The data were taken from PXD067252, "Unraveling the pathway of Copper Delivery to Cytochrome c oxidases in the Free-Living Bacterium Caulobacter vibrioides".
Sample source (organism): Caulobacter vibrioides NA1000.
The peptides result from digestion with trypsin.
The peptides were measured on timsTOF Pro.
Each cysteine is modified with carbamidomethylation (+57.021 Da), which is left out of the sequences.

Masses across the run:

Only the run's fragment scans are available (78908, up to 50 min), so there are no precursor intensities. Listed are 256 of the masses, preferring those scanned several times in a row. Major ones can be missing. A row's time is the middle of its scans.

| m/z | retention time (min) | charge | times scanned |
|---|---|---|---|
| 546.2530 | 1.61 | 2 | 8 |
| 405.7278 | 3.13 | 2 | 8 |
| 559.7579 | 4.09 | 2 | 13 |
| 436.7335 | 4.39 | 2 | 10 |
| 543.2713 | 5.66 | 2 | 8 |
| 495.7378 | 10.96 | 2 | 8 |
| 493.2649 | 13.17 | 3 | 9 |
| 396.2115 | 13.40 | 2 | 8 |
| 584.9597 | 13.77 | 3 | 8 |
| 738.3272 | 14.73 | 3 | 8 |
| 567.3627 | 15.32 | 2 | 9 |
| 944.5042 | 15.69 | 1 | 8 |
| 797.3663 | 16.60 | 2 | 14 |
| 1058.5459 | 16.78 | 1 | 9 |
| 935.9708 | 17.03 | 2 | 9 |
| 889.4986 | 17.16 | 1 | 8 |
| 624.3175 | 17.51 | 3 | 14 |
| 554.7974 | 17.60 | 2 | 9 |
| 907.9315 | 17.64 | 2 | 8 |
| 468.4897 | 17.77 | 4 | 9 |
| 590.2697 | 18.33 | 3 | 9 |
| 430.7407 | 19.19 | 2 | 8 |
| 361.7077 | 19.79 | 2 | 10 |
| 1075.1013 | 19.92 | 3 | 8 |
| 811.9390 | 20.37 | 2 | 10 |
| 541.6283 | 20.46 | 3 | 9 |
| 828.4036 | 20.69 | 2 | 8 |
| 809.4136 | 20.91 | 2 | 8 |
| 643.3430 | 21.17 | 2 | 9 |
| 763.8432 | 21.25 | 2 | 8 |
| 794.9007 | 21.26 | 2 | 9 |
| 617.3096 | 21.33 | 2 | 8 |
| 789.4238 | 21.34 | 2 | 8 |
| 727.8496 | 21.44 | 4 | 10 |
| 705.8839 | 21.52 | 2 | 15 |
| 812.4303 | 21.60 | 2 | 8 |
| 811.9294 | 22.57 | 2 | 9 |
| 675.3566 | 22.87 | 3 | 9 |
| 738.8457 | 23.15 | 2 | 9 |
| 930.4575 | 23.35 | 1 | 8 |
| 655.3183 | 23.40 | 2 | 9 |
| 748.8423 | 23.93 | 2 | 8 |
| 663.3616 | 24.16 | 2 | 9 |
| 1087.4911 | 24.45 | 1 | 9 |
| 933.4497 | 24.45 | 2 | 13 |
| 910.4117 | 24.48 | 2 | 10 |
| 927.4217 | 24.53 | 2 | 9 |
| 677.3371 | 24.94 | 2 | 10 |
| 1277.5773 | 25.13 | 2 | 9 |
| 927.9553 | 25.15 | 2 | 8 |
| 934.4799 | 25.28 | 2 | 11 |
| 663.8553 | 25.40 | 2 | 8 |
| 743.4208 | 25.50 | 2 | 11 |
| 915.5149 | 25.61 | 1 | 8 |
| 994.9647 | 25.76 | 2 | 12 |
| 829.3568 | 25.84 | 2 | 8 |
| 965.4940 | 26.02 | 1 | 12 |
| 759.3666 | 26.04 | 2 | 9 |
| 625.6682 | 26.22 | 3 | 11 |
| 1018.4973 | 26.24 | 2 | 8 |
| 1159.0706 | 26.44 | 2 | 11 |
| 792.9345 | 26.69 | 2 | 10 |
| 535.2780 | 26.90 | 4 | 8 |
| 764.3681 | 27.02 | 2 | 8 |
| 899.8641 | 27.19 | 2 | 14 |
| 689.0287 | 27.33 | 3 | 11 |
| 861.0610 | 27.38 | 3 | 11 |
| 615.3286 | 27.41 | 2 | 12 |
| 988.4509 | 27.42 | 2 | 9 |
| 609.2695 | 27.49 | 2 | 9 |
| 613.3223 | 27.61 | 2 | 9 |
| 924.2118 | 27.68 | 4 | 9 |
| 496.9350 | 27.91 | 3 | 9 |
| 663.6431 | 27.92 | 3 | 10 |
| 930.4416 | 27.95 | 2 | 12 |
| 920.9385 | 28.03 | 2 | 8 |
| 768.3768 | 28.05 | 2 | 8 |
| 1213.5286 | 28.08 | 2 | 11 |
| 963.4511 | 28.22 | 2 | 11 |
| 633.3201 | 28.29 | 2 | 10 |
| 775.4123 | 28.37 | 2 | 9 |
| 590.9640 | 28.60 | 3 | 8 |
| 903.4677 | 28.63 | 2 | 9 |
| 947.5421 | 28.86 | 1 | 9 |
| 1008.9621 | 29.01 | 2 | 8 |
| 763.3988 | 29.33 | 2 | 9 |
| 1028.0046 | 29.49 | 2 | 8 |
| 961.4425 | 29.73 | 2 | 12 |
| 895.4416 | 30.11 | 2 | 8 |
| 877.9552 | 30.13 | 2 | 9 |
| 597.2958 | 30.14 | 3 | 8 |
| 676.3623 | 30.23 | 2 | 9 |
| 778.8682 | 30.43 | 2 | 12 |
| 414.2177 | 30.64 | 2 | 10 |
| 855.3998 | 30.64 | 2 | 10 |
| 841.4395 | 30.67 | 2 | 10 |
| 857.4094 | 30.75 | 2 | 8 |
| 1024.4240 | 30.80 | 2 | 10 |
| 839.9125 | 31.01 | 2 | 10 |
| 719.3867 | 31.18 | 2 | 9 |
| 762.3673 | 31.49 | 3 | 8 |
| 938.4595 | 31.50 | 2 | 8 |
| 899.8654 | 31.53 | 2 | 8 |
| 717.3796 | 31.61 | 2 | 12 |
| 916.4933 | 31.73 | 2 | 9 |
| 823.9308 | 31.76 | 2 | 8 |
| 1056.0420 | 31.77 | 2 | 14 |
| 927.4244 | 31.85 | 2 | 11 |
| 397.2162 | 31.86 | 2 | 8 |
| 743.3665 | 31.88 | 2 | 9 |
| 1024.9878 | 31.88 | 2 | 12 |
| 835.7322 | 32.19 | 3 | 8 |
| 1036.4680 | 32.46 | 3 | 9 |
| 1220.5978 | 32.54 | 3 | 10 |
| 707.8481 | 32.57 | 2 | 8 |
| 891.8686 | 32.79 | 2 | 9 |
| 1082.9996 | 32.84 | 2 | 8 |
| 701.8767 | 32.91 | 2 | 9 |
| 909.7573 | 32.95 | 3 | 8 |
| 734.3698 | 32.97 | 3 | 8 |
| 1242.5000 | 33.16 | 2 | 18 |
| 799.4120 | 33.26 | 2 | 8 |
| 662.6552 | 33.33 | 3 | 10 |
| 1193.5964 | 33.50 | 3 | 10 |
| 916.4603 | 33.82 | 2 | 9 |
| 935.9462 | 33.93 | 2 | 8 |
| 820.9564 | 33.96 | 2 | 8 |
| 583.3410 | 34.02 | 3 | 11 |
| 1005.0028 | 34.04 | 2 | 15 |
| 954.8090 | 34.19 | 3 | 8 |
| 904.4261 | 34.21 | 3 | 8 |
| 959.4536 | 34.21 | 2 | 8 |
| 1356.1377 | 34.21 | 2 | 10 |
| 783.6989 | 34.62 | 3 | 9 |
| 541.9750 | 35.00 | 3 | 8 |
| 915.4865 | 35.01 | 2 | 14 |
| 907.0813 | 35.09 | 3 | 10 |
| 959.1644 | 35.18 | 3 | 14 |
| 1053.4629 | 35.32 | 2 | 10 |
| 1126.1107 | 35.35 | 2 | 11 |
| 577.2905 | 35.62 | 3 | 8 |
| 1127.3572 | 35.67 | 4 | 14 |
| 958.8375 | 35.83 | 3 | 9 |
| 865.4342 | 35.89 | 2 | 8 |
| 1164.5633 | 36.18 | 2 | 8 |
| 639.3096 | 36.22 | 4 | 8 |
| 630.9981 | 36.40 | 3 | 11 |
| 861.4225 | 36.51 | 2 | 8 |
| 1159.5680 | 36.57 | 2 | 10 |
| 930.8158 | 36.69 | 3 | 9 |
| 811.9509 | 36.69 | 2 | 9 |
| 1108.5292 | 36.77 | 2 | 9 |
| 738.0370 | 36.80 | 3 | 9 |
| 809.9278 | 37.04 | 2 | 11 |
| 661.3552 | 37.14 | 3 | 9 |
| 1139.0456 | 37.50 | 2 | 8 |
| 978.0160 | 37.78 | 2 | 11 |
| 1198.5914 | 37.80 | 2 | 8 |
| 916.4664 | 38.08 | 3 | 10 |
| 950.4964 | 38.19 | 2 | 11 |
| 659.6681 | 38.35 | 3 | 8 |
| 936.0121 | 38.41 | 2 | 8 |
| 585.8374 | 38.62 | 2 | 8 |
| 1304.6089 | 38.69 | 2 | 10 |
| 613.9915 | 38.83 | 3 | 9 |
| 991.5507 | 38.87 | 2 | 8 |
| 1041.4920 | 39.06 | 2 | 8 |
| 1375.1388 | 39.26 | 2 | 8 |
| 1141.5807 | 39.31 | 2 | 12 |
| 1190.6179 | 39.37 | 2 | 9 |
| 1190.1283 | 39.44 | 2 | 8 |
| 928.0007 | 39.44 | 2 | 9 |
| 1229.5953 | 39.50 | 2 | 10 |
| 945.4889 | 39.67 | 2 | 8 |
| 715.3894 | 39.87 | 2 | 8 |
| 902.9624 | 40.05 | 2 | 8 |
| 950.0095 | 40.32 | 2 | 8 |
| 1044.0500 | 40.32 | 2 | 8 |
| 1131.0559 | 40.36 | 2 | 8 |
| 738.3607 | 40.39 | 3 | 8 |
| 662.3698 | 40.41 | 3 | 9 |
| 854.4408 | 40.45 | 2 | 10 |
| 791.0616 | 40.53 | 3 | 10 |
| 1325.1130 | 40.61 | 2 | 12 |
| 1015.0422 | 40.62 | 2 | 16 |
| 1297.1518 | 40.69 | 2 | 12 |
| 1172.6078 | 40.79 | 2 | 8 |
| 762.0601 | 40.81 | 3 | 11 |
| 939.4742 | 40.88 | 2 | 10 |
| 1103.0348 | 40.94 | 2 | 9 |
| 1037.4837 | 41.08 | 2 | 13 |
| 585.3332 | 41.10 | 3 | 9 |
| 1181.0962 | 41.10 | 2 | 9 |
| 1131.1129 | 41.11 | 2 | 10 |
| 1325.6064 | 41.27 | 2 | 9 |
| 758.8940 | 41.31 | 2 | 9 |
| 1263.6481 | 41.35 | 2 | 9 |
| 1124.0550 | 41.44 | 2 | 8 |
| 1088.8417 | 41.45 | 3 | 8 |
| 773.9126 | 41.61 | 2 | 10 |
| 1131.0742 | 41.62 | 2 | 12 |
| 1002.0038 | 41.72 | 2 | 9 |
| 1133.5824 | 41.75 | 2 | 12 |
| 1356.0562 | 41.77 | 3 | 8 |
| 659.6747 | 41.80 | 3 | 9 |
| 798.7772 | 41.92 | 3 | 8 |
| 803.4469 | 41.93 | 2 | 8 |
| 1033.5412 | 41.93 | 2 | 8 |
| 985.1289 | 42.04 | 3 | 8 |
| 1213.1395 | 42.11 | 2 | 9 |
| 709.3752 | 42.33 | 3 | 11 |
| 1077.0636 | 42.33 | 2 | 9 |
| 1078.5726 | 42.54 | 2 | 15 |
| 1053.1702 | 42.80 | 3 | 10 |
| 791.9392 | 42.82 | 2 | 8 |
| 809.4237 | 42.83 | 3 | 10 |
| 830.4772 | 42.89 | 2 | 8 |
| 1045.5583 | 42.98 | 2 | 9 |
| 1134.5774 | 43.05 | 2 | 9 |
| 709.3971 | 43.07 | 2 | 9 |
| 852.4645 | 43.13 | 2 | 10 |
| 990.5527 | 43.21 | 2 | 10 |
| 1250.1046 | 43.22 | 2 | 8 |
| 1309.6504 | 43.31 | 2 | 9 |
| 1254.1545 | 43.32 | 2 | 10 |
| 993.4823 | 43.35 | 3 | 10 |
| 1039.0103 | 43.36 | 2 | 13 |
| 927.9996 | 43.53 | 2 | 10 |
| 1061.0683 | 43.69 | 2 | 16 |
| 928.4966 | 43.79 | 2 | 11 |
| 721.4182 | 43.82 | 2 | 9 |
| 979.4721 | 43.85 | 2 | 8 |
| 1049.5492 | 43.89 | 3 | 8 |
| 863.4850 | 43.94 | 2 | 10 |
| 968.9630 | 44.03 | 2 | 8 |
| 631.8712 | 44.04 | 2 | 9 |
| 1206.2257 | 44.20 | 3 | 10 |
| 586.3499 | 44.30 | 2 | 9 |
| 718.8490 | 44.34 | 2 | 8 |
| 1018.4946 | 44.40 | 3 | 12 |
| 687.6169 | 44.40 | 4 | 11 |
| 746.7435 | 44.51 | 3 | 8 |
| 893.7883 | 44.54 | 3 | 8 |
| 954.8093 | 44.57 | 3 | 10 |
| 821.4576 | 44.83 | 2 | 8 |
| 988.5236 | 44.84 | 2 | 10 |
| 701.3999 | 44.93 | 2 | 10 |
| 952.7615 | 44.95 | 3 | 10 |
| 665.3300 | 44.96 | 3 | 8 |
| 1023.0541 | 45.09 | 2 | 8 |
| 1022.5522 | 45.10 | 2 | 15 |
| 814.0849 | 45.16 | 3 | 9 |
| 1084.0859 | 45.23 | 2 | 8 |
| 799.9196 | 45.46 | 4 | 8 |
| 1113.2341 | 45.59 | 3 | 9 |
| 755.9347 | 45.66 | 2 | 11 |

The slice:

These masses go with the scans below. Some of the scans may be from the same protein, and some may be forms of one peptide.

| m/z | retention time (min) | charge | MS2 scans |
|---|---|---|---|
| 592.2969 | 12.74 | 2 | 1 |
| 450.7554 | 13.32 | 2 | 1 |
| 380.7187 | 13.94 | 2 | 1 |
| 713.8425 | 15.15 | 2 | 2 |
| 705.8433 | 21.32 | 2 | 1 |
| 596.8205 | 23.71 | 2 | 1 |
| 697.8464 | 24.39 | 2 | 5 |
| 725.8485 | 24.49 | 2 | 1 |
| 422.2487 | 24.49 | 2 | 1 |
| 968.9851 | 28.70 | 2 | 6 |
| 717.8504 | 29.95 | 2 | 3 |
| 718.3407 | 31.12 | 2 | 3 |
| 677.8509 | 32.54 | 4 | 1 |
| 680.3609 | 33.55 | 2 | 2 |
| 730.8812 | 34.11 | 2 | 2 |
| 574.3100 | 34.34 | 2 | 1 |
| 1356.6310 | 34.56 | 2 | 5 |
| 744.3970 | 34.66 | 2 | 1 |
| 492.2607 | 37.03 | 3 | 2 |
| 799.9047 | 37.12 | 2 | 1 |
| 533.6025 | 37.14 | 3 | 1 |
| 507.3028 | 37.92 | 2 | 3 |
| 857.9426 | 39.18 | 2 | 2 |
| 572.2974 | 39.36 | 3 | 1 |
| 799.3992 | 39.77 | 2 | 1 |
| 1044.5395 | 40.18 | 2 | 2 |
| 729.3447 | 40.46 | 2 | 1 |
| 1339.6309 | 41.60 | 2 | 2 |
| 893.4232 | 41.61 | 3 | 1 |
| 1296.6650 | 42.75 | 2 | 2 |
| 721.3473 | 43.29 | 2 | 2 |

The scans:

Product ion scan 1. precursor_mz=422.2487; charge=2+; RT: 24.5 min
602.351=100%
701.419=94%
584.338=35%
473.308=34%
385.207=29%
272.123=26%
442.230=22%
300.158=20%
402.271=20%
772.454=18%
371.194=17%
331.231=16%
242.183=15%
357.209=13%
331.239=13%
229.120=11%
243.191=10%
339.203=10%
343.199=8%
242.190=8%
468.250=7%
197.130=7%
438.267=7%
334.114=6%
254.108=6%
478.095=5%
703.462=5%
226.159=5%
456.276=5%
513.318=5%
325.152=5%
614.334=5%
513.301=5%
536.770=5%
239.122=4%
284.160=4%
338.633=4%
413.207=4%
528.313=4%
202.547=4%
Peptide call: AAVEAALKA (0.99)
Source protein: UTP--glucose-1-phosphate uridylyltransferase (CCNA_03752, A0A0H3CCD6)
Labelled peaks: {"602.351": "y6", "701.419": "y7", "584.338": "y6-H2O", "473.308": "y5", "385.207": "internal EAAL", "272.123": "internal EAA", "442.230": "b5", "300.158": "internal AVE", "402.271": "y4", "772.454": "y8", "371.194": "b4", "331.231": "y3", "229.120": "internal VE", "343.199": "a4"}

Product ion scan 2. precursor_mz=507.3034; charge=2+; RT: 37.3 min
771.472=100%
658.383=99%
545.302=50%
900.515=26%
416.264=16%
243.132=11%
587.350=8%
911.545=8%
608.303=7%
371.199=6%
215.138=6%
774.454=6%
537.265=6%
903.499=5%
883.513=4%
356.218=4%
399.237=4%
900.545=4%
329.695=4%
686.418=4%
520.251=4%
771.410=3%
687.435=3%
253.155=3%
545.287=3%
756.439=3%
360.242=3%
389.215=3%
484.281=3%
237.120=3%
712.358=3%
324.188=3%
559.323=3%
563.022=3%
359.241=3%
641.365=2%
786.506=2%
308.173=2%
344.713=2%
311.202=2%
Peptide call: IEILEQLR (0.99)
Source protein: UTP--glucose-1-phosphate uridylyltransferase (CCNA_03752, A0A0H3CCD6)
Labelled peaks: {"771.472": "y6", "658.383": "y5", "545.302": "y4", "900.515": "y7", "416.264": "y3", "243.132": "b2", "215.138": "a2", "356.218": "b3", "399.237": "y3-NH3", "329.695": "y5(2+)", "641.365": "y5-NH3"}

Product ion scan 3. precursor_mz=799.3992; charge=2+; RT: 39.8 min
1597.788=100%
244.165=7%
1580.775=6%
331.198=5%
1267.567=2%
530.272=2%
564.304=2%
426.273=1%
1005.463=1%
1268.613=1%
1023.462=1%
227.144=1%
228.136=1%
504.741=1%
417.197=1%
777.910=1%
Peptide call: RMEIFQMSMLSPK (0.90)
Source protein: ATP-dependent transporter SufC (sufC, A0A0H3C8K7)
Labelled peaks: {"1597.788": "parent", "244.165": "y2", "331.198": "y3", "530.272": "b4", "426.273": "y4-H2O", "1005.463": "b8-H2O", "1023.462": "b8", "417.197": "b3"}

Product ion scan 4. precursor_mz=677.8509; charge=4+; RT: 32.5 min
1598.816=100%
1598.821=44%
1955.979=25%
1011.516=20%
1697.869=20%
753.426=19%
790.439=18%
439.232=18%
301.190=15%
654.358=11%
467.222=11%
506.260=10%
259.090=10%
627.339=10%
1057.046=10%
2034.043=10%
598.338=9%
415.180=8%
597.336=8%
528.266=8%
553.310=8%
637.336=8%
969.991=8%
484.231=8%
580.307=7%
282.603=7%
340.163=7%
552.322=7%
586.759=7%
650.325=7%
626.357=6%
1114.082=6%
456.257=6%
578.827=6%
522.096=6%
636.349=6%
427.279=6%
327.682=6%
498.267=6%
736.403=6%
Peptide call: VGGGNVIGVEEVPESETHKYGVVAPGK (0.90)
Source protein: UTP--glucose-1-phosphate uridylyltransferase (CCNA_03752, A0A0H3CCD6)
Labelled peaks: {"1598.816": "y15", "1955.979": "y18", "1011.516": "b11", "1697.869": "y16", "753.426": "b9", "790.439": "y8", "301.190": "y3", "654.358": "b8", "467.222": "b6-NH3", "415.180": "internal GVEE", "597.336": "b7", "637.336": "b8-NH3", "969.991": "y18-NH3(2+)", "580.307": "b7-NH3", "578.827": "y11(2+)", "636.349": "b8-H2O", "736.403": "b9-NH3"}

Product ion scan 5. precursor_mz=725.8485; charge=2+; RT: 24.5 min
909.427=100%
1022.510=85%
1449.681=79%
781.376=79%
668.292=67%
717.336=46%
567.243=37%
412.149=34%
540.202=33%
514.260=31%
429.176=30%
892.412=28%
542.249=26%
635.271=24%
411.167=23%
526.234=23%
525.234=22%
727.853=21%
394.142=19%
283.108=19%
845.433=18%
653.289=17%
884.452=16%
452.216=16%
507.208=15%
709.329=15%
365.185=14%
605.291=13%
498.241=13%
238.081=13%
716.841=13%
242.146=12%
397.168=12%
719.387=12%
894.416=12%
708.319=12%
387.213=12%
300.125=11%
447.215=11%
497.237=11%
Peptide call: GAGNEIQLTDSM[Oxidation]AK (0.99)
Source protein: UTP--glucose-1-phosphate uridylyltransferase (CCNA_03752, A0A0H3CCD6)
Labelled peaks: {"909.427": "y8", "1022.510": "y9", "781.376": "y7", "668.292": "y6", "717.336": "parent-NH3(2+)", "567.243": "y5", "412.149": "b5-NH3", "514.260": "a6", "429.176": "b5", "892.412": "y8-NH3", "542.249": "b6", "411.167": "b5-H2O", "525.234": "b6-NH3", "283.108": "b4-NH3", "845.433": "y8-CH4SO", "653.289": "b7-NH3", "884.452": "b9", "452.216": "y4", "365.185": "y3", "716.841": "parent-H2O(2+)", "300.125": "b4"}

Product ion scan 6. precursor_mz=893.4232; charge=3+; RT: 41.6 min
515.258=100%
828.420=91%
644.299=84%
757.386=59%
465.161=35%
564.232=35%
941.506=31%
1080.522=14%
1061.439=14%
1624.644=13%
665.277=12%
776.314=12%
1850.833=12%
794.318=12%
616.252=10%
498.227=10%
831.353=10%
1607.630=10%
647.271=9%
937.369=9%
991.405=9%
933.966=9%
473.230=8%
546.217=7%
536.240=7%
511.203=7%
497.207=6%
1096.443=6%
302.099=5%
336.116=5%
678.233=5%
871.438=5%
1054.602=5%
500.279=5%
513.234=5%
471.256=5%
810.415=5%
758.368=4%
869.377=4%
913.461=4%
Peptide call: DGYEVTEGSASLNGEDLLALEPNER (0.99)
Source protein: ATP-dependent transporter SufC (sufC, A0A0H3C8K7)
Labelled peaks: {"515.258": "y4", "828.420": "y7", "644.299": "y5", "757.386": "y6", "465.161": "b4", "564.232": "b5", "941.506": "y8", "1624.644": "b16", "665.277": "b6", "776.314": "b7-H2O", "1850.833": "b18", "794.318": "b7", "498.227": "y4-NH3", "1607.630": "b16-NH3", "647.271": "b6-H2O", "991.405": "b10-H2O", "933.966": "y18-H2O(2+)", "546.217": "b5-H2O", "1096.443": "b11", "302.099": "internal GED", "336.116": "b3", "1054.602": "y9", "471.256": "y8(2+)", "810.415": "y7-H2O"}

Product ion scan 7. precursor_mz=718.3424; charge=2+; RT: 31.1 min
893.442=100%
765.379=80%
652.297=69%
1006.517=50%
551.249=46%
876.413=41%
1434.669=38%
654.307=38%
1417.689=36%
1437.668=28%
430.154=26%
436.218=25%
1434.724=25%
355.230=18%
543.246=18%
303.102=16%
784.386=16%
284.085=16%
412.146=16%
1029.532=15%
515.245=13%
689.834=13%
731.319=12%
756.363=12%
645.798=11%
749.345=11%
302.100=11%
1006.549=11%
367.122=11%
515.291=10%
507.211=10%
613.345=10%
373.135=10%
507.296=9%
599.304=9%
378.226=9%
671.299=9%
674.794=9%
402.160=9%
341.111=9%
Peptide call: GAGN[Deamidated]EIQLTDSMAK (0.95)
Source protein: UTP--glucose-1-phosphate uridylyltransferase (CCNA_03752, A0A0H3CCD6)
Labelled peaks: {"893.442": "y8", "765.379": "y7", "652.297": "y6", "1006.517": "y9", "551.249": "y5", "876.413": "y8-NH3", "654.307": "y12(2+)", "430.154": "b5", "436.218": "y4", "543.246": "b6", "784.386": "b8", "284.085": "b4-NH3", "412.146": "b5-H2O", "515.245": "a6", "689.834": "y13(2+)", "645.798": "y12-NH3(2+)", "302.100": "internal GN[Deamidated]E", "373.135": "internal AGN[Deamidated]E", "671.299": "b7", "402.160": "a5"}

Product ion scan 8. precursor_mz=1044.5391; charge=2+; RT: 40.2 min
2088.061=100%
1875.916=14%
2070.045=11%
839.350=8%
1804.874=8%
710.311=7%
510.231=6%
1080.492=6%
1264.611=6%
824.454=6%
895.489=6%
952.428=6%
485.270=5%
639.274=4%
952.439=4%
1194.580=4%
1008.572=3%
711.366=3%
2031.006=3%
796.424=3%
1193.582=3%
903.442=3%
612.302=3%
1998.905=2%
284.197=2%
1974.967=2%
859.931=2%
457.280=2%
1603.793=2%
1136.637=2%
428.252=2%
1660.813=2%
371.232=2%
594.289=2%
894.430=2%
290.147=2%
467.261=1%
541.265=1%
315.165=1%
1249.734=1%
Peptide call: IVASGGPELALQLEAEGYDR (0.99)
Source protein: ATP-dependent transporter SufC (sufC, A0A0H3C8K7)
Labelled peaks: {"2088.061": "parent", "1875.916": "y18", "839.350": "y7", "1804.874": "y17", "710.311": "y6", "510.231": "y4", "1080.492": "y9", "1264.611": "y11", "824.454": "b9", "895.489": "b10", "485.270": "b6", "639.274": "y5", "952.439": "y8", "1194.580": "y10 M+1", "1008.572": "b11", "711.366": "b8", "1193.582": "y10", "284.197": "b3", "1974.967": "y19", "457.280": "a6", "1603.793": "y14", "1136.637": "b12", "428.252": "b5", "1660.813": "y15", "371.232": "b4", "894.430": "y17-NH3(2+)", "290.147": "y2", "467.261": "b6-H2O", "315.165": "internal VASG", "1249.734": "b13"}

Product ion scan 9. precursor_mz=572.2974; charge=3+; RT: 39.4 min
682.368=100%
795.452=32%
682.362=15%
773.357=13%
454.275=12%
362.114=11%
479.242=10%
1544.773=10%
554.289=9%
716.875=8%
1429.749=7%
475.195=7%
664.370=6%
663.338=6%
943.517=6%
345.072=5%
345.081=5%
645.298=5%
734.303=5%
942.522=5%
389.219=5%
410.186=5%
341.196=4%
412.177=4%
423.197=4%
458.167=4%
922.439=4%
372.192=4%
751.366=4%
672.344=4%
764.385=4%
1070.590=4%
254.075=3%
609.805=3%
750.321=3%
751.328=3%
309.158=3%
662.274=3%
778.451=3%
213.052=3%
Peptide call: AVNSCIQFLPMLHGK (0.99)
Source protein: Xanthine dehydrogenase small subunit (CCNA_02702, A0A0H3CB95)
Labelled peaks: {"682.368": "y6", "795.452": "y7", "773.357": "b7", "454.275": "y4", "362.114": "internal NSC", "479.242": "internal PMLH", "1544.773": "y13", "475.195": "internal NSCI", "645.298": "b6", "942.522": "y8", "389.219": "internal IQF", "341.196": "y3", "372.192": "b4", "672.344": "y11(2+)", "764.385": "y13-NH3(2+)", "1070.590": "y9"}

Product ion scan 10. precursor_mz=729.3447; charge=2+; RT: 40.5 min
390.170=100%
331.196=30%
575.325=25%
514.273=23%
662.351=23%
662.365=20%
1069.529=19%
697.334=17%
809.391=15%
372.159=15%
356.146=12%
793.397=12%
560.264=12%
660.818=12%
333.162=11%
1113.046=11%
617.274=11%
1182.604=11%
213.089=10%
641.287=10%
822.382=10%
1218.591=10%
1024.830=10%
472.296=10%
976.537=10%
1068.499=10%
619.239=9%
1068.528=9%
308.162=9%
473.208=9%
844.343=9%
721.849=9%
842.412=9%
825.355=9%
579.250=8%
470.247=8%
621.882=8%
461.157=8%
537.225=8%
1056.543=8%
Peptide call: M[Oxidation]EIFQMSMLSPK (0.90)
Source protein: ATP-dependent transporter SufC (sufC, A0A0H3C8K7)
Labelled peaks: {"390.170": "b3", "331.196": "y3", "575.325": "y5", "662.351": "y6", "372.159": "b3-H2O", "793.397": "y7", "213.089": "b2-CH4SO", "1068.528": "y9"}

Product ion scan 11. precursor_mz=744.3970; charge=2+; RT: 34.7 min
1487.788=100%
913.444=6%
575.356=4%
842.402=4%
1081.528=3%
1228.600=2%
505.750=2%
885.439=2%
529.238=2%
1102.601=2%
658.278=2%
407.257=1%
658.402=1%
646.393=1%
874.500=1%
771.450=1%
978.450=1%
Peptide call: ARGEDEIAAPAFLK (0.99)
Source protein: ATP-dependent transporter SufC (sufC, A0A0H3C8K7)
Labelled peaks: {"1487.788": "parent", "913.444": "b9", "575.356": "y5", "842.402": "b8", "1081.528": "b11", "1228.600": "b12", "505.750": "b10(2+)", "885.439": "a9", "529.238": "b5", "658.278": "b6", "646.393": "y6"}

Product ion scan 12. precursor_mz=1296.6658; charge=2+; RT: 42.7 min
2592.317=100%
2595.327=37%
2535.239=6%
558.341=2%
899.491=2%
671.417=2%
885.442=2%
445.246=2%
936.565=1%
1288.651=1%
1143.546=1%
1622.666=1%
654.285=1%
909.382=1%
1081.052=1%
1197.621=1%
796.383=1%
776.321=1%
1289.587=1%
Peptide call: NSGTIGGNIANGSPIGDMPPALIAAGAR (0.60)
Source protein: Xanthine dehydrogenase small subunit (CCNA_02702, A0A0H3CB95), if the peptide is right
Labelled peaks: {"2592.317": "parent", "558.341": "y6", "671.417": "y7", "885.442": "b10", "445.246": "y5", "936.565": "y10", "1143.546": "b13", "796.383": "b9-H2O"}

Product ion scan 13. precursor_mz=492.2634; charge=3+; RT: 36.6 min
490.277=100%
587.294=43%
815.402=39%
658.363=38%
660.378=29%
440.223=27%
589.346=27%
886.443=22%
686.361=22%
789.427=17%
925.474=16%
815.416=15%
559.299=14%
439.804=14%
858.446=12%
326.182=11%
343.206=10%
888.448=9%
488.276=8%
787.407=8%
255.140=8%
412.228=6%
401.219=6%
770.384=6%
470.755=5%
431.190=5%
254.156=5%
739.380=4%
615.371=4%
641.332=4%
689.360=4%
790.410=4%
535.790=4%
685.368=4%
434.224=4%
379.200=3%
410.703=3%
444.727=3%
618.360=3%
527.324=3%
Peptide call: RPGEFVEAVFAPR (0.99)
Source protein: Xanthine dehydrogenase small subunit (CCNA_02702, A0A0H3CB95)
Labelled peaks: {"490.277": "y4", "587.294": "b5", "815.402": "b7", "658.363": "a6", "660.378": "y6", "440.223": "b4", "589.346": "y5", "886.443": "b8", "686.361": "b6", "789.427": "y7", "559.299": "a5", "858.446": "a8", "326.182": "y3-NH3", "343.206": "y3", "787.407": "a7", "412.228": "a4", "431.190": "internal PGEF", "254.156": "b2"}

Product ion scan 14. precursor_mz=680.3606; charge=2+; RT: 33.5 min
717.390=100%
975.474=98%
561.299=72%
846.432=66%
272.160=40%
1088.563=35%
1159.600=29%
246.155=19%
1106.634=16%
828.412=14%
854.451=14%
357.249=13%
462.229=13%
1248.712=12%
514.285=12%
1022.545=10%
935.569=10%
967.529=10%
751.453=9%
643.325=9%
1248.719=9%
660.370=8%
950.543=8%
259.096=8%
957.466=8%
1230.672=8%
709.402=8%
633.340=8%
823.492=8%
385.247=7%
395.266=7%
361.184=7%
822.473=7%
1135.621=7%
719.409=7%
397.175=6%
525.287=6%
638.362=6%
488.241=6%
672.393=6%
Peptide call: SLAIEEGVVTDAR (0.99)
Source protein: Xanthine dehydrogenase small subunit (CCNA_02702, A0A0H3CB95)
Labelled peaks: {"717.390": "y7", "975.474": "y9", "561.299": "y5", "846.432": "y8", "272.160": "b3", "1088.563": "y10", "1159.600": "y11", "246.155": "y2", "828.412": "y8-H2O", "357.249": "a4", "462.229": "y4", "514.285": "b5", "643.325": "b6", "660.370": "y6", "957.466": "y9-H2O", "385.247": "b4", "361.184": "y3", "488.241": "y9(2+)"}

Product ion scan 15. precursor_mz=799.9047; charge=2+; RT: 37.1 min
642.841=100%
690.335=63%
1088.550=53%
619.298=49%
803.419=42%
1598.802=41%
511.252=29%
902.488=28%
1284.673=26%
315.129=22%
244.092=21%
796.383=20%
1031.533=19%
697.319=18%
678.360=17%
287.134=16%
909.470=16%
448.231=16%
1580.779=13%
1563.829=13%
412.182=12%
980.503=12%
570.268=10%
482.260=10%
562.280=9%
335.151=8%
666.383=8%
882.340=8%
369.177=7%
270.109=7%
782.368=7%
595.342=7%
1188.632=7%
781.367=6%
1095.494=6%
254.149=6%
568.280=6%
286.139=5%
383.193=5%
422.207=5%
Peptide call: GADAPVGEVLAGNLCR (0.99)
Source protein: Xanthine dehydrogenase small subunit (CCNA_02702, A0A0H3CB95)
Labelled peaks: {"642.841": "y12(2+)", "690.335": "y6", "1088.550": "y10", "619.298": "y5", "803.419": "y7", "1598.802": "parent", "511.252": "b6", "902.488": "y8", "1284.673": "y12", "315.129": "b4", "244.092": "b3", "796.383": "b9", "1031.533": "y9", "697.319": "b8", "678.360": "y13(2+)", "287.134": "a4", "909.470": "b10", "448.231": "y3", "412.182": "b5", "980.503": "b11", "482.260": "internal PVGEV", "562.280": "y4", "335.151": "y2", "595.342": "internal PVGEVL", "254.149": "internal PVG", "568.280": "b7", "286.139": "internal VGE", "383.193": "internal DAPV"}

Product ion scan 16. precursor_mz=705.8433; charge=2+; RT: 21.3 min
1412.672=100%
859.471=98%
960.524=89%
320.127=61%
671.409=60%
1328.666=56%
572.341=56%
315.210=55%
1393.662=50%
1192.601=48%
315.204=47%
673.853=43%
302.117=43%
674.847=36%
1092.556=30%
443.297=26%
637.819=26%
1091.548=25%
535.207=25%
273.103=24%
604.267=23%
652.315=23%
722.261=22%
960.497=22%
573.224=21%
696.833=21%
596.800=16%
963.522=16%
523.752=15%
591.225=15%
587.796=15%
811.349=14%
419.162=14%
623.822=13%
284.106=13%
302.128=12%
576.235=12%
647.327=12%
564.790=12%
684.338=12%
Peptide call: M[Oxidation]ATMTGMVEKPAK (0.99)
Source protein: UTP--glucose-1-phosphate uridylyltransferase (CCNA_03752, A0A0H3CCD6)
Labelled peaks: {"859.471": "y8", "960.524": "y9", "320.127": "b3", "671.409": "y6", "572.341": "y5", "1192.601": "y11", "315.204": "y3", "302.117": "b3-H2O", "1092.556": "y10 M+1", "443.297": "y4", "1091.548": "y10", "722.261": "b7-H2O", "696.833": "parent-H2O(2+)", "596.800": "y11(2+)", "591.225": "b6-H2O", "587.796": "y11-H2O(2+)", "623.822": "y12-NH3(2+)"}

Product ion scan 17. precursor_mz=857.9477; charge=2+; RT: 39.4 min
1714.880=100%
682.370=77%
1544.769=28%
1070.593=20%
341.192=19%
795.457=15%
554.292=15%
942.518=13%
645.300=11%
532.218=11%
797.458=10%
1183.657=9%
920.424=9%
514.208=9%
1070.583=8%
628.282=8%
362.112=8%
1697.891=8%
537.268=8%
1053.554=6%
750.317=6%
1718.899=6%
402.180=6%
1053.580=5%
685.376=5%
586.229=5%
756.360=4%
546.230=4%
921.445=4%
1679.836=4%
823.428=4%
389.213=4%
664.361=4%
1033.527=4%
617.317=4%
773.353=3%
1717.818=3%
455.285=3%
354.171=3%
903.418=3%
Same neutral mass as scan 9, in a different charge state and at about the same time. Shared peaks include scan 9's b6, b7, y3, y6, y7, y8, y9 and y13.
Peptide call: AVNSCIQFLPMLHGK (0.99)
Source protein: Xanthine dehydrogenase small subunit (CCNA_02702, A0A0H3CB95)
Labelled peaks: {"1714.880": "parent", "682.370": "y6", "1544.769": "y13", "341.192": "y3", "795.457": "y7", "942.518": "y8", "645.300": "b6", "532.218": "b5", "1183.657": "y10", "920.424": "b8", "514.208": "b5-H2O", "1070.583": "y9", "628.282": "b6-NH3", "362.112": "internal NSC", "1053.554": "y9-NH3", "402.180": "internal CIQ", "1033.527": "b9", "773.353": "b7", "354.171": "b4-H2O", "903.418": "b8-NH3"}

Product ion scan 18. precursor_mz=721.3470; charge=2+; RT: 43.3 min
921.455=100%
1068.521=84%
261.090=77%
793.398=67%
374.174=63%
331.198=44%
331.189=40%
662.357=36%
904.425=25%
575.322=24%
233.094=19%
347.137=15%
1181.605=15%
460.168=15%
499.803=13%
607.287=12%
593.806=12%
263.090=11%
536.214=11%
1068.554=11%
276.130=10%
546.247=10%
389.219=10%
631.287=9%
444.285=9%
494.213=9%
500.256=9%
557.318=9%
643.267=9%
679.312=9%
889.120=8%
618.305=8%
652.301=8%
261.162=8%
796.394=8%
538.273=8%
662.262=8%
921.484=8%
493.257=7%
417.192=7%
Relative to scan 10, this peptide measures about 16.00 Da lighter. Recurring here: that scan's y3, y5, y6, y7 and y9. Moved by the same mass: scan 10's b3 to 374.174.
Peptide call: MEIFQMSMLSPK (0.99)
Source protein: ATP-dependent transporter SufC (sufC, A0A0H3C8K7)
Labelled peaks: {"921.455": "y8", "1068.521": "y9", "261.090": "b2", "793.398": "y7", "374.174": "b3", "331.198": "y3", "662.357": "y6", "904.425": "y8-NH3", "575.322": "y5", "233.094": "a2", "347.137": "internal QMS", "1181.605": "y10", "389.219": "internal IFQ", "631.287": "b5-H2O", "444.285": "y4", "557.318": "y5-H2O", "261.162": "internal IF"}

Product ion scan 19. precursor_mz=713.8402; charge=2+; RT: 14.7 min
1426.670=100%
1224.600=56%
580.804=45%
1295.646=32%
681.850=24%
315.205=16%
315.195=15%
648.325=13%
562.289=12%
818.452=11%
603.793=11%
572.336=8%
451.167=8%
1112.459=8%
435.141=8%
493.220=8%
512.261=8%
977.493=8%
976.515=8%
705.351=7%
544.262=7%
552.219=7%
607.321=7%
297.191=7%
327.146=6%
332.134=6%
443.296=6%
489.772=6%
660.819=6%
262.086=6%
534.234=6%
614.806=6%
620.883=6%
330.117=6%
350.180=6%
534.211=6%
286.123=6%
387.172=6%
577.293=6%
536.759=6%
Against scan 16, the neutral mass is about 15.99 Da heavier. Shared peaks include scan 16's y3, y4 and y5. Shifted by that mass: that scan's y9 to 976.515.
Peptide call: MATM[Oxidation]TGM[Oxidation]VEKPAK (0.99)
Source protein: UTP--glucose-1-phosphate uridylyltransferase (CCNA_03752, A0A0H3CCD6)
Labelled peaks: {"1426.670": "parent", "1224.600": "y11", "1295.646": "y12", "315.205": "y3", "648.325": "y12(2+)", "818.452": "y7", "603.793": "y11-H2O(2+)", "572.336": "y5", "451.167": "b4", "1112.459": "b10", "976.515": "y9", "552.219": "b5", "297.191": "y3-H2O", "443.296": "y4", "534.211": "b5-H2O", "286.123": "b3-H2O", "387.172": "b4-CH4SO"}

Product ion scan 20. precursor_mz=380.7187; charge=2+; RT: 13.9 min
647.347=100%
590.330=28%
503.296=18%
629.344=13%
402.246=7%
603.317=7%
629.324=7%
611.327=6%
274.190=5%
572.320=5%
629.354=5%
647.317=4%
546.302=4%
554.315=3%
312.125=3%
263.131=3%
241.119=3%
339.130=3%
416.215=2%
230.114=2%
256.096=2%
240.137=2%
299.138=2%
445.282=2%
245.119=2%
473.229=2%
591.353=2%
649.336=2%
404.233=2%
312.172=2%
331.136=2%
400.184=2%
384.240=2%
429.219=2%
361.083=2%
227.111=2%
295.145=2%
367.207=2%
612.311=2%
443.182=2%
Peptide call: LGSTQVR (0.99)
Source protein: Xanthine dehydrogenase small subunit (CCNA_02702, A0A0H3CB95)
Labelled peaks: {"647.347": "y6", "590.330": "y5", "503.296": "y4", "629.344": "y6-H2O", "402.246": "y3", "274.190": "y2", "572.320": "y5-H2O", "416.215": "internal STQV", "230.114": "internal TQ", "240.137": "b3-H2O", "384.240": "y3-H2O"}

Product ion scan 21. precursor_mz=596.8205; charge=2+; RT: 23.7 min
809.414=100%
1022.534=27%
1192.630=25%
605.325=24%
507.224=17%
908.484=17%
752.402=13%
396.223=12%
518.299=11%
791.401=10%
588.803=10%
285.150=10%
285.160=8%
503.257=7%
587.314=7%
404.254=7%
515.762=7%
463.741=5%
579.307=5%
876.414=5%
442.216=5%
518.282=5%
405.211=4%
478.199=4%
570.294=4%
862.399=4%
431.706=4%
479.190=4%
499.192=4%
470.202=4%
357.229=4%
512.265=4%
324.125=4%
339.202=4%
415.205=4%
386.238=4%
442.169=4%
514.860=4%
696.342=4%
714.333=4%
Peptide call: GLNVGFSGGEKK (0.99)
Source protein: ATP-dependent transporter SufC (sufC, A0A0H3C8K7)
Labelled peaks: {"809.414": "y8", "1022.534": "y10", "605.325": "y6", "908.484": "y9", "752.402": "y7", "518.299": "y5", "791.401": "y8-H2O", "285.160": "b3", "503.257": "y10-NH3(2+)", "587.314": "y6-H2O", "404.254": "y3", "405.211": "y8(2+)", "570.294": "b6-H2O", "386.238": "y3-H2O"}

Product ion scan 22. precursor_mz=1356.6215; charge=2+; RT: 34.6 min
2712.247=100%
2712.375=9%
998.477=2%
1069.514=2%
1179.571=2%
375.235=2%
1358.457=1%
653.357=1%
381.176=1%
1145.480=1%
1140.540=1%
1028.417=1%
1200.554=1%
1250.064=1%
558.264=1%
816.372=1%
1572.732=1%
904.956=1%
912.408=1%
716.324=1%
Peptide call: unidentified

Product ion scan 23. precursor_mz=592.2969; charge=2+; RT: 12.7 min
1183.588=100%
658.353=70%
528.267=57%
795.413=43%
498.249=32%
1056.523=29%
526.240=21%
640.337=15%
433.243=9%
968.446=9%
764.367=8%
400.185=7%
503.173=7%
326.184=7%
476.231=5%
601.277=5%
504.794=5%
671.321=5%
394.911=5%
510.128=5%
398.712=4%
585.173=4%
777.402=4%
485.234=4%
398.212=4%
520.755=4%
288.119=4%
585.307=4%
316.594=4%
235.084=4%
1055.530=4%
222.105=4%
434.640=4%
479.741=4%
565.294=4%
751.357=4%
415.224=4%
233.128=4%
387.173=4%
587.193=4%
Peptide call: GAPYHPQTQGK (0.99)
Source protein: Transposase (CCNA_00660, A0A0H3C5Z2)
Labelled peaks: {"1183.588": "parent", "658.353": "y6", "528.267": "y9(2+)", "795.413": "y7", "498.249": "a5", "526.240": "b5", "640.337": "y6-H2O", "433.243": "y4", "777.402": "y7-H2O", "398.212": "y7(2+)", "1055.530": "y9", "479.741": "y8(2+)", "751.357": "b7"}

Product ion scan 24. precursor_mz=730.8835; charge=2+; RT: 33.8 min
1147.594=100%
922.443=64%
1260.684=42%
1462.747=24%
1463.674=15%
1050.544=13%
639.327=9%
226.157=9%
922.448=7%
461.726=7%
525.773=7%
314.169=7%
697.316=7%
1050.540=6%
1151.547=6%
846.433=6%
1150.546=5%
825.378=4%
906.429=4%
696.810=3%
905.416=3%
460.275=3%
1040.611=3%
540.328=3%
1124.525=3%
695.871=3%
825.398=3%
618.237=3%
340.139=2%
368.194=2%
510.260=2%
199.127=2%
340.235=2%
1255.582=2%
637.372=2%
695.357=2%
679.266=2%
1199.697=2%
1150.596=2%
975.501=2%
Peptide call: AELPKPGEMSFVR (0.99)
Source protein: UTP--glucose-1-phosphate uridylyltransferase (CCNA_03752, A0A0H3CCD6)
Labelled peaks: {"1147.594": "y10", "922.443": "y8", "1260.684": "y11", "639.327": "y5", "226.157": "internal PK", "461.726": "y8(2+)", "525.773": "y9(2+)", "314.169": "b3", "1050.540": "y9", "905.416": "y8-NH3", "825.398": "y7", "695.357": "y12(2+)"}

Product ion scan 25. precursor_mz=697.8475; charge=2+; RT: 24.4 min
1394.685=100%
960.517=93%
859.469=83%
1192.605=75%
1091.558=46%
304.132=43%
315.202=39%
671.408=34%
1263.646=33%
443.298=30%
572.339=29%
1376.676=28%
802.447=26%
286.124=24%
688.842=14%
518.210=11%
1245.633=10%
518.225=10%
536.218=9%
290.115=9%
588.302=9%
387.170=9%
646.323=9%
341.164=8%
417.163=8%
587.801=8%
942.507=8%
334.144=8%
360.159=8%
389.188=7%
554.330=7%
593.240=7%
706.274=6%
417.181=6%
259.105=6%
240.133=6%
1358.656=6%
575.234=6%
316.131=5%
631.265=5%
Against scan 16, this peptide measures about 15.99 Da lighter. The peaks in common include that scan's y3, y4, y5, y6, y8, y9, y10 and y11. Moved by the same mass: scan 16's b3 to 304.132.
Peptide call: MATMTGMVEKPAK (0.99)
Source protein: UTP--glucose-1-phosphate uridylyltransferase (CCNA_03752, A0A0H3CCD6)
Labelled peaks: {"1394.685": "parent", "960.517": "y9", "859.469": "y8", "1192.605": "y11", "1091.558": "y10", "304.132": "b3", "315.202": "y3", "671.408": "y6", "1263.646": "y12", "443.298": "y4", "572.339": "y5", "802.447": "y7", "286.124": "b3-H2O", "688.842": "parent-H2O(2+)", "518.210": "b5-H2O", "1245.633": "y12-H2O", "536.218": "b5", "290.115": "internal MTG", "588.302": "y11-H2O(2+) M+1", "417.163": "b4-H2O", "587.801": "y11-H2O(2+)", "942.507": "y9-H2O", "334.144": "internal TMT", "360.159": "internal MVE", "389.188": "internal TGMV", "554.330": "y5-H2O", "593.240": "b6", "706.274": "b7-H2O", "417.181": "internal GMVE", "575.234": "b6-H2O", "316.131": "internal TMT-H2O"}

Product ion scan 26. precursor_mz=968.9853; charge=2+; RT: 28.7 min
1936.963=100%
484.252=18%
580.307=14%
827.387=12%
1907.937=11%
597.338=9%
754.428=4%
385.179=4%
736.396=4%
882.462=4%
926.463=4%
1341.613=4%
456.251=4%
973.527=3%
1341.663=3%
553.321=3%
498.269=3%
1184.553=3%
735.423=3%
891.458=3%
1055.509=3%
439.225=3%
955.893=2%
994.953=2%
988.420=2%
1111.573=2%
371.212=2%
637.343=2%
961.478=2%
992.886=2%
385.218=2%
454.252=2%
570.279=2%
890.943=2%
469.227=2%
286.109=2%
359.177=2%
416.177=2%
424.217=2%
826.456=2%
Against scan 4, the neutral mass is about 771.42 Da lighter. Shared peaks include that scan's b7. Shifted by that mass: that scan's y15 to 827.387 (y7 here), y16 to 926.463 (y8 here), y18 to 1184.553 (y10 here).
Peptide call: VGGGNVIGVEEVPESETHK (0.99)
Source protein: UTP--glucose-1-phosphate uridylyltransferase (CCNA_03752, A0A0H3CCD6)
Labelled peaks: {"1936.963": "parent", "484.252": "b6", "580.307": "b7-NH3", "827.387": "y7", "597.338": "b7", "385.179": "b5", "736.396": "b9-NH3", "882.462": "b10", "926.463": "y8", "1184.553": "y10", "735.423": "b9-H2O", "1055.509": "y9", "637.343": "b8-NH3", "385.218": "y3", "890.943": "y17(2+)"}

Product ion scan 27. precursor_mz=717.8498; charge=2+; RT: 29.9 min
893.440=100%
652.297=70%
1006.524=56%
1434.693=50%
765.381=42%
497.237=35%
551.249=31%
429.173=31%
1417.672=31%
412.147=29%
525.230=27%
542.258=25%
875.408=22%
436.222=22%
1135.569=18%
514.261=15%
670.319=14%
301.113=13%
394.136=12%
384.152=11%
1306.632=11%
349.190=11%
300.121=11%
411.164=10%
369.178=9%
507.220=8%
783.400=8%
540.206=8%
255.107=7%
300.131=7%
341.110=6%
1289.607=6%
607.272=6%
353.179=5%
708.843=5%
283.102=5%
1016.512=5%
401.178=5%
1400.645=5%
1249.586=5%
Relative to scan 7, this peptide measures about 0.99 Da lighter. Shared peaks include scan 7's y4, y5, y6, y7, y8 and y9. Shifted by that mass: that scan's b5 to 429.173, b6 to 542.258, b7 to 670.319, b8 to 783.400.
Peptide call: GAGNEIQLTDSMAK (0.99)
Source protein: UTP--glucose-1-phosphate uridylyltransferase (CCNA_03752, A0A0H3CCD6)
Labelled peaks: {"893.440": "y8", "652.297": "y6", "1006.524": "y9", "1434.693": "parent", "765.381": "y7", "551.249": "y5", "429.173": "b5", "412.147": "b5-NH3", "525.230": "b6-NH3", "542.258": "b6", "436.222": "y4", "1135.569": "y10", "514.261": "a6", "670.319": "b7", "301.113": "internal GNE", "1306.632": "y12", "349.190": "y3", "411.164": "b5-H2O", "783.400": "b8", "300.131": "b4", "1289.607": "y12-NH3", "708.843": "parent-H2O(2+)", "283.102": "b4-NH3", "401.178": "a5"}

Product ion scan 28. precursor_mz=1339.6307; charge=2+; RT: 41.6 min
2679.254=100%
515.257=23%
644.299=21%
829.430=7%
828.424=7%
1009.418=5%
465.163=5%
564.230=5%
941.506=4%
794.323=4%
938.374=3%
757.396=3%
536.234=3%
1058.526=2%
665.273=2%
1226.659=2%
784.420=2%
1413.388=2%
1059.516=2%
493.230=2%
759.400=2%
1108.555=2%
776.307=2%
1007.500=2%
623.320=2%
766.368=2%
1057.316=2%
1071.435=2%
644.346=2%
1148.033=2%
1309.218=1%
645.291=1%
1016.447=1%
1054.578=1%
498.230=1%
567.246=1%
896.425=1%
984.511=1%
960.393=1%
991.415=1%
The same neutral mass as scan 6, at another charge and at about the same time. Recurring here: that scan's b6, b7, y4, y5, y6, y7, y8 and y9.
Peptide call: DGYEVTEGSASLNGEDLLALEPNER (0.99)
Source protein: ATP-dependent transporter SufC (sufC, A0A0H3C8K7)
Labelled peaks: {"515.257": "y4", "644.299": "y5", "829.430": "y7 M+1", "828.424": "y7", "1009.418": "b10", "465.163": "b4", "564.230": "b5", "941.506": "y8", "794.323": "b7", "938.374": "b9", "757.396": "y6", "536.234": "a5", "665.273": "b6", "493.230": "internal YEVT", "776.307": "b7-H2O", "1007.500": "y19(2+)", "1054.578": "y9", "498.230": "y4-NH3", "991.415": "b10-H2O"}

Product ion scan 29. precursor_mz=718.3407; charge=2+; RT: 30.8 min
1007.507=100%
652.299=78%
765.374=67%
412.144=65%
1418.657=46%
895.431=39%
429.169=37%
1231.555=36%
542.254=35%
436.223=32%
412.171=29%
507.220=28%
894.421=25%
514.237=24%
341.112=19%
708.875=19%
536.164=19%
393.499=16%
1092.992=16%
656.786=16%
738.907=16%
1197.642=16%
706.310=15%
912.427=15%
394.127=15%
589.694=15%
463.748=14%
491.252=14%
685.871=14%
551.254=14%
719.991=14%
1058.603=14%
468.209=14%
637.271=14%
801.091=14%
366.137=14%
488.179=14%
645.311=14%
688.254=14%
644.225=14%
Same precursor as scan 7 and at about the same time. A modification may sit on another residue here, which would move the fragments between the two sites. Shared peaks include that scan's y4, y5, y6 and y7.
Peptide call: GAGNEIQ[Deamidated]LTDSMAK (0.90)
Source protein: UTP--glucose-1-phosphate uridylyltransferase (CCNA_03752, A0A0H3CCD6)
Labelled peaks: {"1007.507": "y9", "652.299": "y6", "765.374": "y7", "412.144": "b5-NH3", "429.169": "b5", "542.254": "b6", "436.223": "y4", "894.421": "y8", "551.254": "y5", "645.311": "y12-H2O(2+)"}

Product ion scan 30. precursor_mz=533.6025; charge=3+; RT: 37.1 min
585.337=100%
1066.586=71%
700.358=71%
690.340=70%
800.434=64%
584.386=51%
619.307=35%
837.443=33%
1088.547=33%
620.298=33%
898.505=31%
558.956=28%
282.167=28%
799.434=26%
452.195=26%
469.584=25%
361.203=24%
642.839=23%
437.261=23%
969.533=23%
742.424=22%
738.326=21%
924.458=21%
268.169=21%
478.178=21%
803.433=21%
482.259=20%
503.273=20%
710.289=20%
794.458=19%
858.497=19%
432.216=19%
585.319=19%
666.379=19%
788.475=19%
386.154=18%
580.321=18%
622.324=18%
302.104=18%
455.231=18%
The same neutral mass as scan 15, in a different charge state and at about the same time. The peaks in common include that scan's y5, y6, y7, y10 and y12(2+).
Peptide call: GADAPVGEVLAGNLCR (0.90)
Source protein: Xanthine dehydrogenase small subunit (CCNA_02702, A0A0H3CB95)
Labelled peaks: {"690.340": "y6", "619.307": "y5", "1088.547": "y10", "642.839": "y12(2+)", "803.433": "y7", "585.319": "y11-H2O(2+)"}

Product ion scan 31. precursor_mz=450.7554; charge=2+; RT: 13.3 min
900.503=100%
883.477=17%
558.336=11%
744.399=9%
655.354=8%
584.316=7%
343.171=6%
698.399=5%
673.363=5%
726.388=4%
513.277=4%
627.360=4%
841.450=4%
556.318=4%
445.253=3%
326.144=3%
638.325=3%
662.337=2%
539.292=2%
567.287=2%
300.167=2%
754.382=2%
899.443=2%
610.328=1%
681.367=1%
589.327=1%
Peptide call: RADLGAAAR (0.99)
Source protein: UTP--glucose-1-phosphate uridylyltransferase (CCNA_03752, A0A0H3CCD6)
Labelled peaks: {"900.503": "parent", "558.336": "y6", "744.399": "y8", "655.354": "b7", "584.316": "b6", "343.171": "b3", "698.399": "a8", "673.363": "y7", "726.388": "b8", "513.277": "b5", "627.360": "a7", "556.318": "a6", "445.253": "y5", "326.144": "b3-NH3", "638.325": "b7-NH3", "567.287": "b6-NH3", "300.167": "y3-NH3"}

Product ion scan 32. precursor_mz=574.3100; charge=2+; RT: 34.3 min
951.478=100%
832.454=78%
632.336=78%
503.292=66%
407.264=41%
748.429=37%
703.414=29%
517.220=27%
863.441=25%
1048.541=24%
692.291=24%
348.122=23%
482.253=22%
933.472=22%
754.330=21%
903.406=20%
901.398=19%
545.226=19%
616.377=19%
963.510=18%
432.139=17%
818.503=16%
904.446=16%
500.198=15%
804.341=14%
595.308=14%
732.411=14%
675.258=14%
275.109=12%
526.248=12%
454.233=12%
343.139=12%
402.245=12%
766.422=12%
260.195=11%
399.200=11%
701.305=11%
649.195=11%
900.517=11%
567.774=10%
Peptide call: ALMTVESLGAR (0.90)
Source protein: Xanthine dehydrogenase small subunit (CCNA_02702, A0A0H3CB95)
Labelled peaks: {"832.454": "y8", "632.336": "y6", "503.292": "y5", "482.253": "y9(2+)", "963.510": "y9", "399.200": "b4-H2O"}

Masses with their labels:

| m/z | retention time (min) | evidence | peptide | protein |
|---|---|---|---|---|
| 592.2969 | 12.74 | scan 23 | GAPYHPQTQGK | Transposase (A0A0H3C5Z2) |
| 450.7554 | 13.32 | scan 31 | RADLGAAAR | UTP--glucose-1-phosphate uridylyltransferase (A0A0H3CCD6) |
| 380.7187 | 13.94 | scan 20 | LGSTQVR | Xanthine dehydrogenase small subunit (A0A0H3CB95) |
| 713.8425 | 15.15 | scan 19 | MATM[Oxidation]TGM[Oxidation]VEKPAK | UTP--glucose-1-phosphate uridylyltransferase (A0A0H3CCD6) |
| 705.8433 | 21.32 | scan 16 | M[Oxidation]ATMTGMVEKPAK | UTP--glucose-1-phosphate uridylyltransferase (A0A0H3CCD6) |
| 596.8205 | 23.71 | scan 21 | GLNVGFSGGEKK | sufC |
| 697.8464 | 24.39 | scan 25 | MATMTGMVEKPAK | UTP--glucose-1-phosphate uridylyltransferase (A0A0H3CCD6) |
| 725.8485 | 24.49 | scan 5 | GAGNEIQLTDSM[Oxidation]AK | UTP--glucose-1-phosphate uridylyltransferase (A0A0H3CCD6) |
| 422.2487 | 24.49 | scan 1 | AAVEAALKA | UTP--glucose-1-phosphate uridylyltransferase (A0A0H3CCD6) |
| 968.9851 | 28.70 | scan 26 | VGGGNVIGVEEVPESETHK | UTP--glucose-1-phosphate uridylyltransferase (A0A0H3CCD6) |
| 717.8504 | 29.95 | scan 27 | GAGNEIQLTDSMAK | UTP--glucose-1-phosphate uridylyltransferase (A0A0H3CCD6) |
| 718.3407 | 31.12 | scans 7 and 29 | GAGN[Deamidated]EIQLTDSMAK | UTP--glucose-1-phosphate uridylyltransferase (A0A0H3CCD6) |
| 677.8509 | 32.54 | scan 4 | VGGGNVIGVEEVPESETHKYGVVAPGK | UTP--glucose-1-phosphate uridylyltransferase (A0A0H3CCD6) |
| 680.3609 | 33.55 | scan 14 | SLAIEEGVVTDAR | Xanthine dehydrogenase small subunit (A0A0H3CB95) |
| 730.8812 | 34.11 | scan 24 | AELPKPGEMSFVR | UTP--glucose-1-phosphate uridylyltransferase (A0A0H3CCD6) |
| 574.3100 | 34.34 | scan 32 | ALMTVESLGAR | Xanthine dehydrogenase small subunit (A0A0H3CB95) |
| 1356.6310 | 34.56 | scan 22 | unassigned | - |
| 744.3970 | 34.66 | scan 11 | ARGEDEIAAPAFLK | sufC |
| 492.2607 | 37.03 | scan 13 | RPGEFVEAVFAPR | Xanthine dehydrogenase small subunit (A0A0H3CB95) |
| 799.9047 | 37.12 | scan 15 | GADAPVGEVLAGNLCR | Xanthine dehydrogenase small subunit (A0A0H3CB95) |
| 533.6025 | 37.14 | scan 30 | GADAPVGEVLAGNLCR | Xanthine dehydrogenase small subunit (A0A0H3CB95) |
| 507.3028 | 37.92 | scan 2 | IEILEQLR | UTP--glucose-1-phosphate uridylyltransferase (A0A0H3CCD6) |
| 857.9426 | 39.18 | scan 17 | AVNSCIQFLPMLHGK | Xanthine dehydrogenase small subunit (A0A0H3CB95) |
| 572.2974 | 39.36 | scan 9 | AVNSCIQFLPMLHGK | Xanthine dehydrogenase small subunit (A0A0H3CB95) |
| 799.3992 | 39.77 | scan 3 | RMEIFQMSMLSPK | sufC |
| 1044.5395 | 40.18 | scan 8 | IVASGGPELALQLEAEGYDR | sufC |
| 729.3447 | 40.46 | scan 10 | M[Oxidation]EIFQMSMLSPK | sufC |
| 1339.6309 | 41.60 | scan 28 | DGYEVTEGSASLNGEDLLALEPNER | sufC |
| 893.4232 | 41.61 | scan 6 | DGYEVTEGSASLNGEDLLALEPNER | sufC |
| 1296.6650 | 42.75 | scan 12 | NSGTIGGNIANGSPIGDMPPALIAAGAR (uncertain) | Xanthine dehydrogenase small subunit (A0A0H3CB95), if the peptide is right |
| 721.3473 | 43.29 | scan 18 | MEIFQMSMLSPK | sufC |

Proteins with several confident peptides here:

- Scans 1, 2, 4, 5, 7, 16, 19, 24, 25, 26, 27, 29 and 31: 8 peptides of UTP--glucose-1-phosphate uridylyltransferase (CCNA_03752, A0A0H3CCD6). These scans cover residues 91-111, 160-186, 191-203, 232-245 and 281-298 of its 298 residues.
- Scans 3, 6, 8, 10, 11, 18, 21 and 28: 6 peptides of ATP-dependent transporter SufC (sufC, A0A0H3C8K7). These scans cover residues 51-75, 109-122, 141-165 and 224-243 of its 249 residues.
- Scans 9, 13, 14, 15, 17, 20, 30 and 32: 6 peptides of Xanthine dehydrogenase small subunit (CCNA_02702, A0A0H3CB95). These scans cover residues 66-91, 133-148, 286-292, 347-359 and 387-399 of its 482 residues. Scan 12 may belong here too.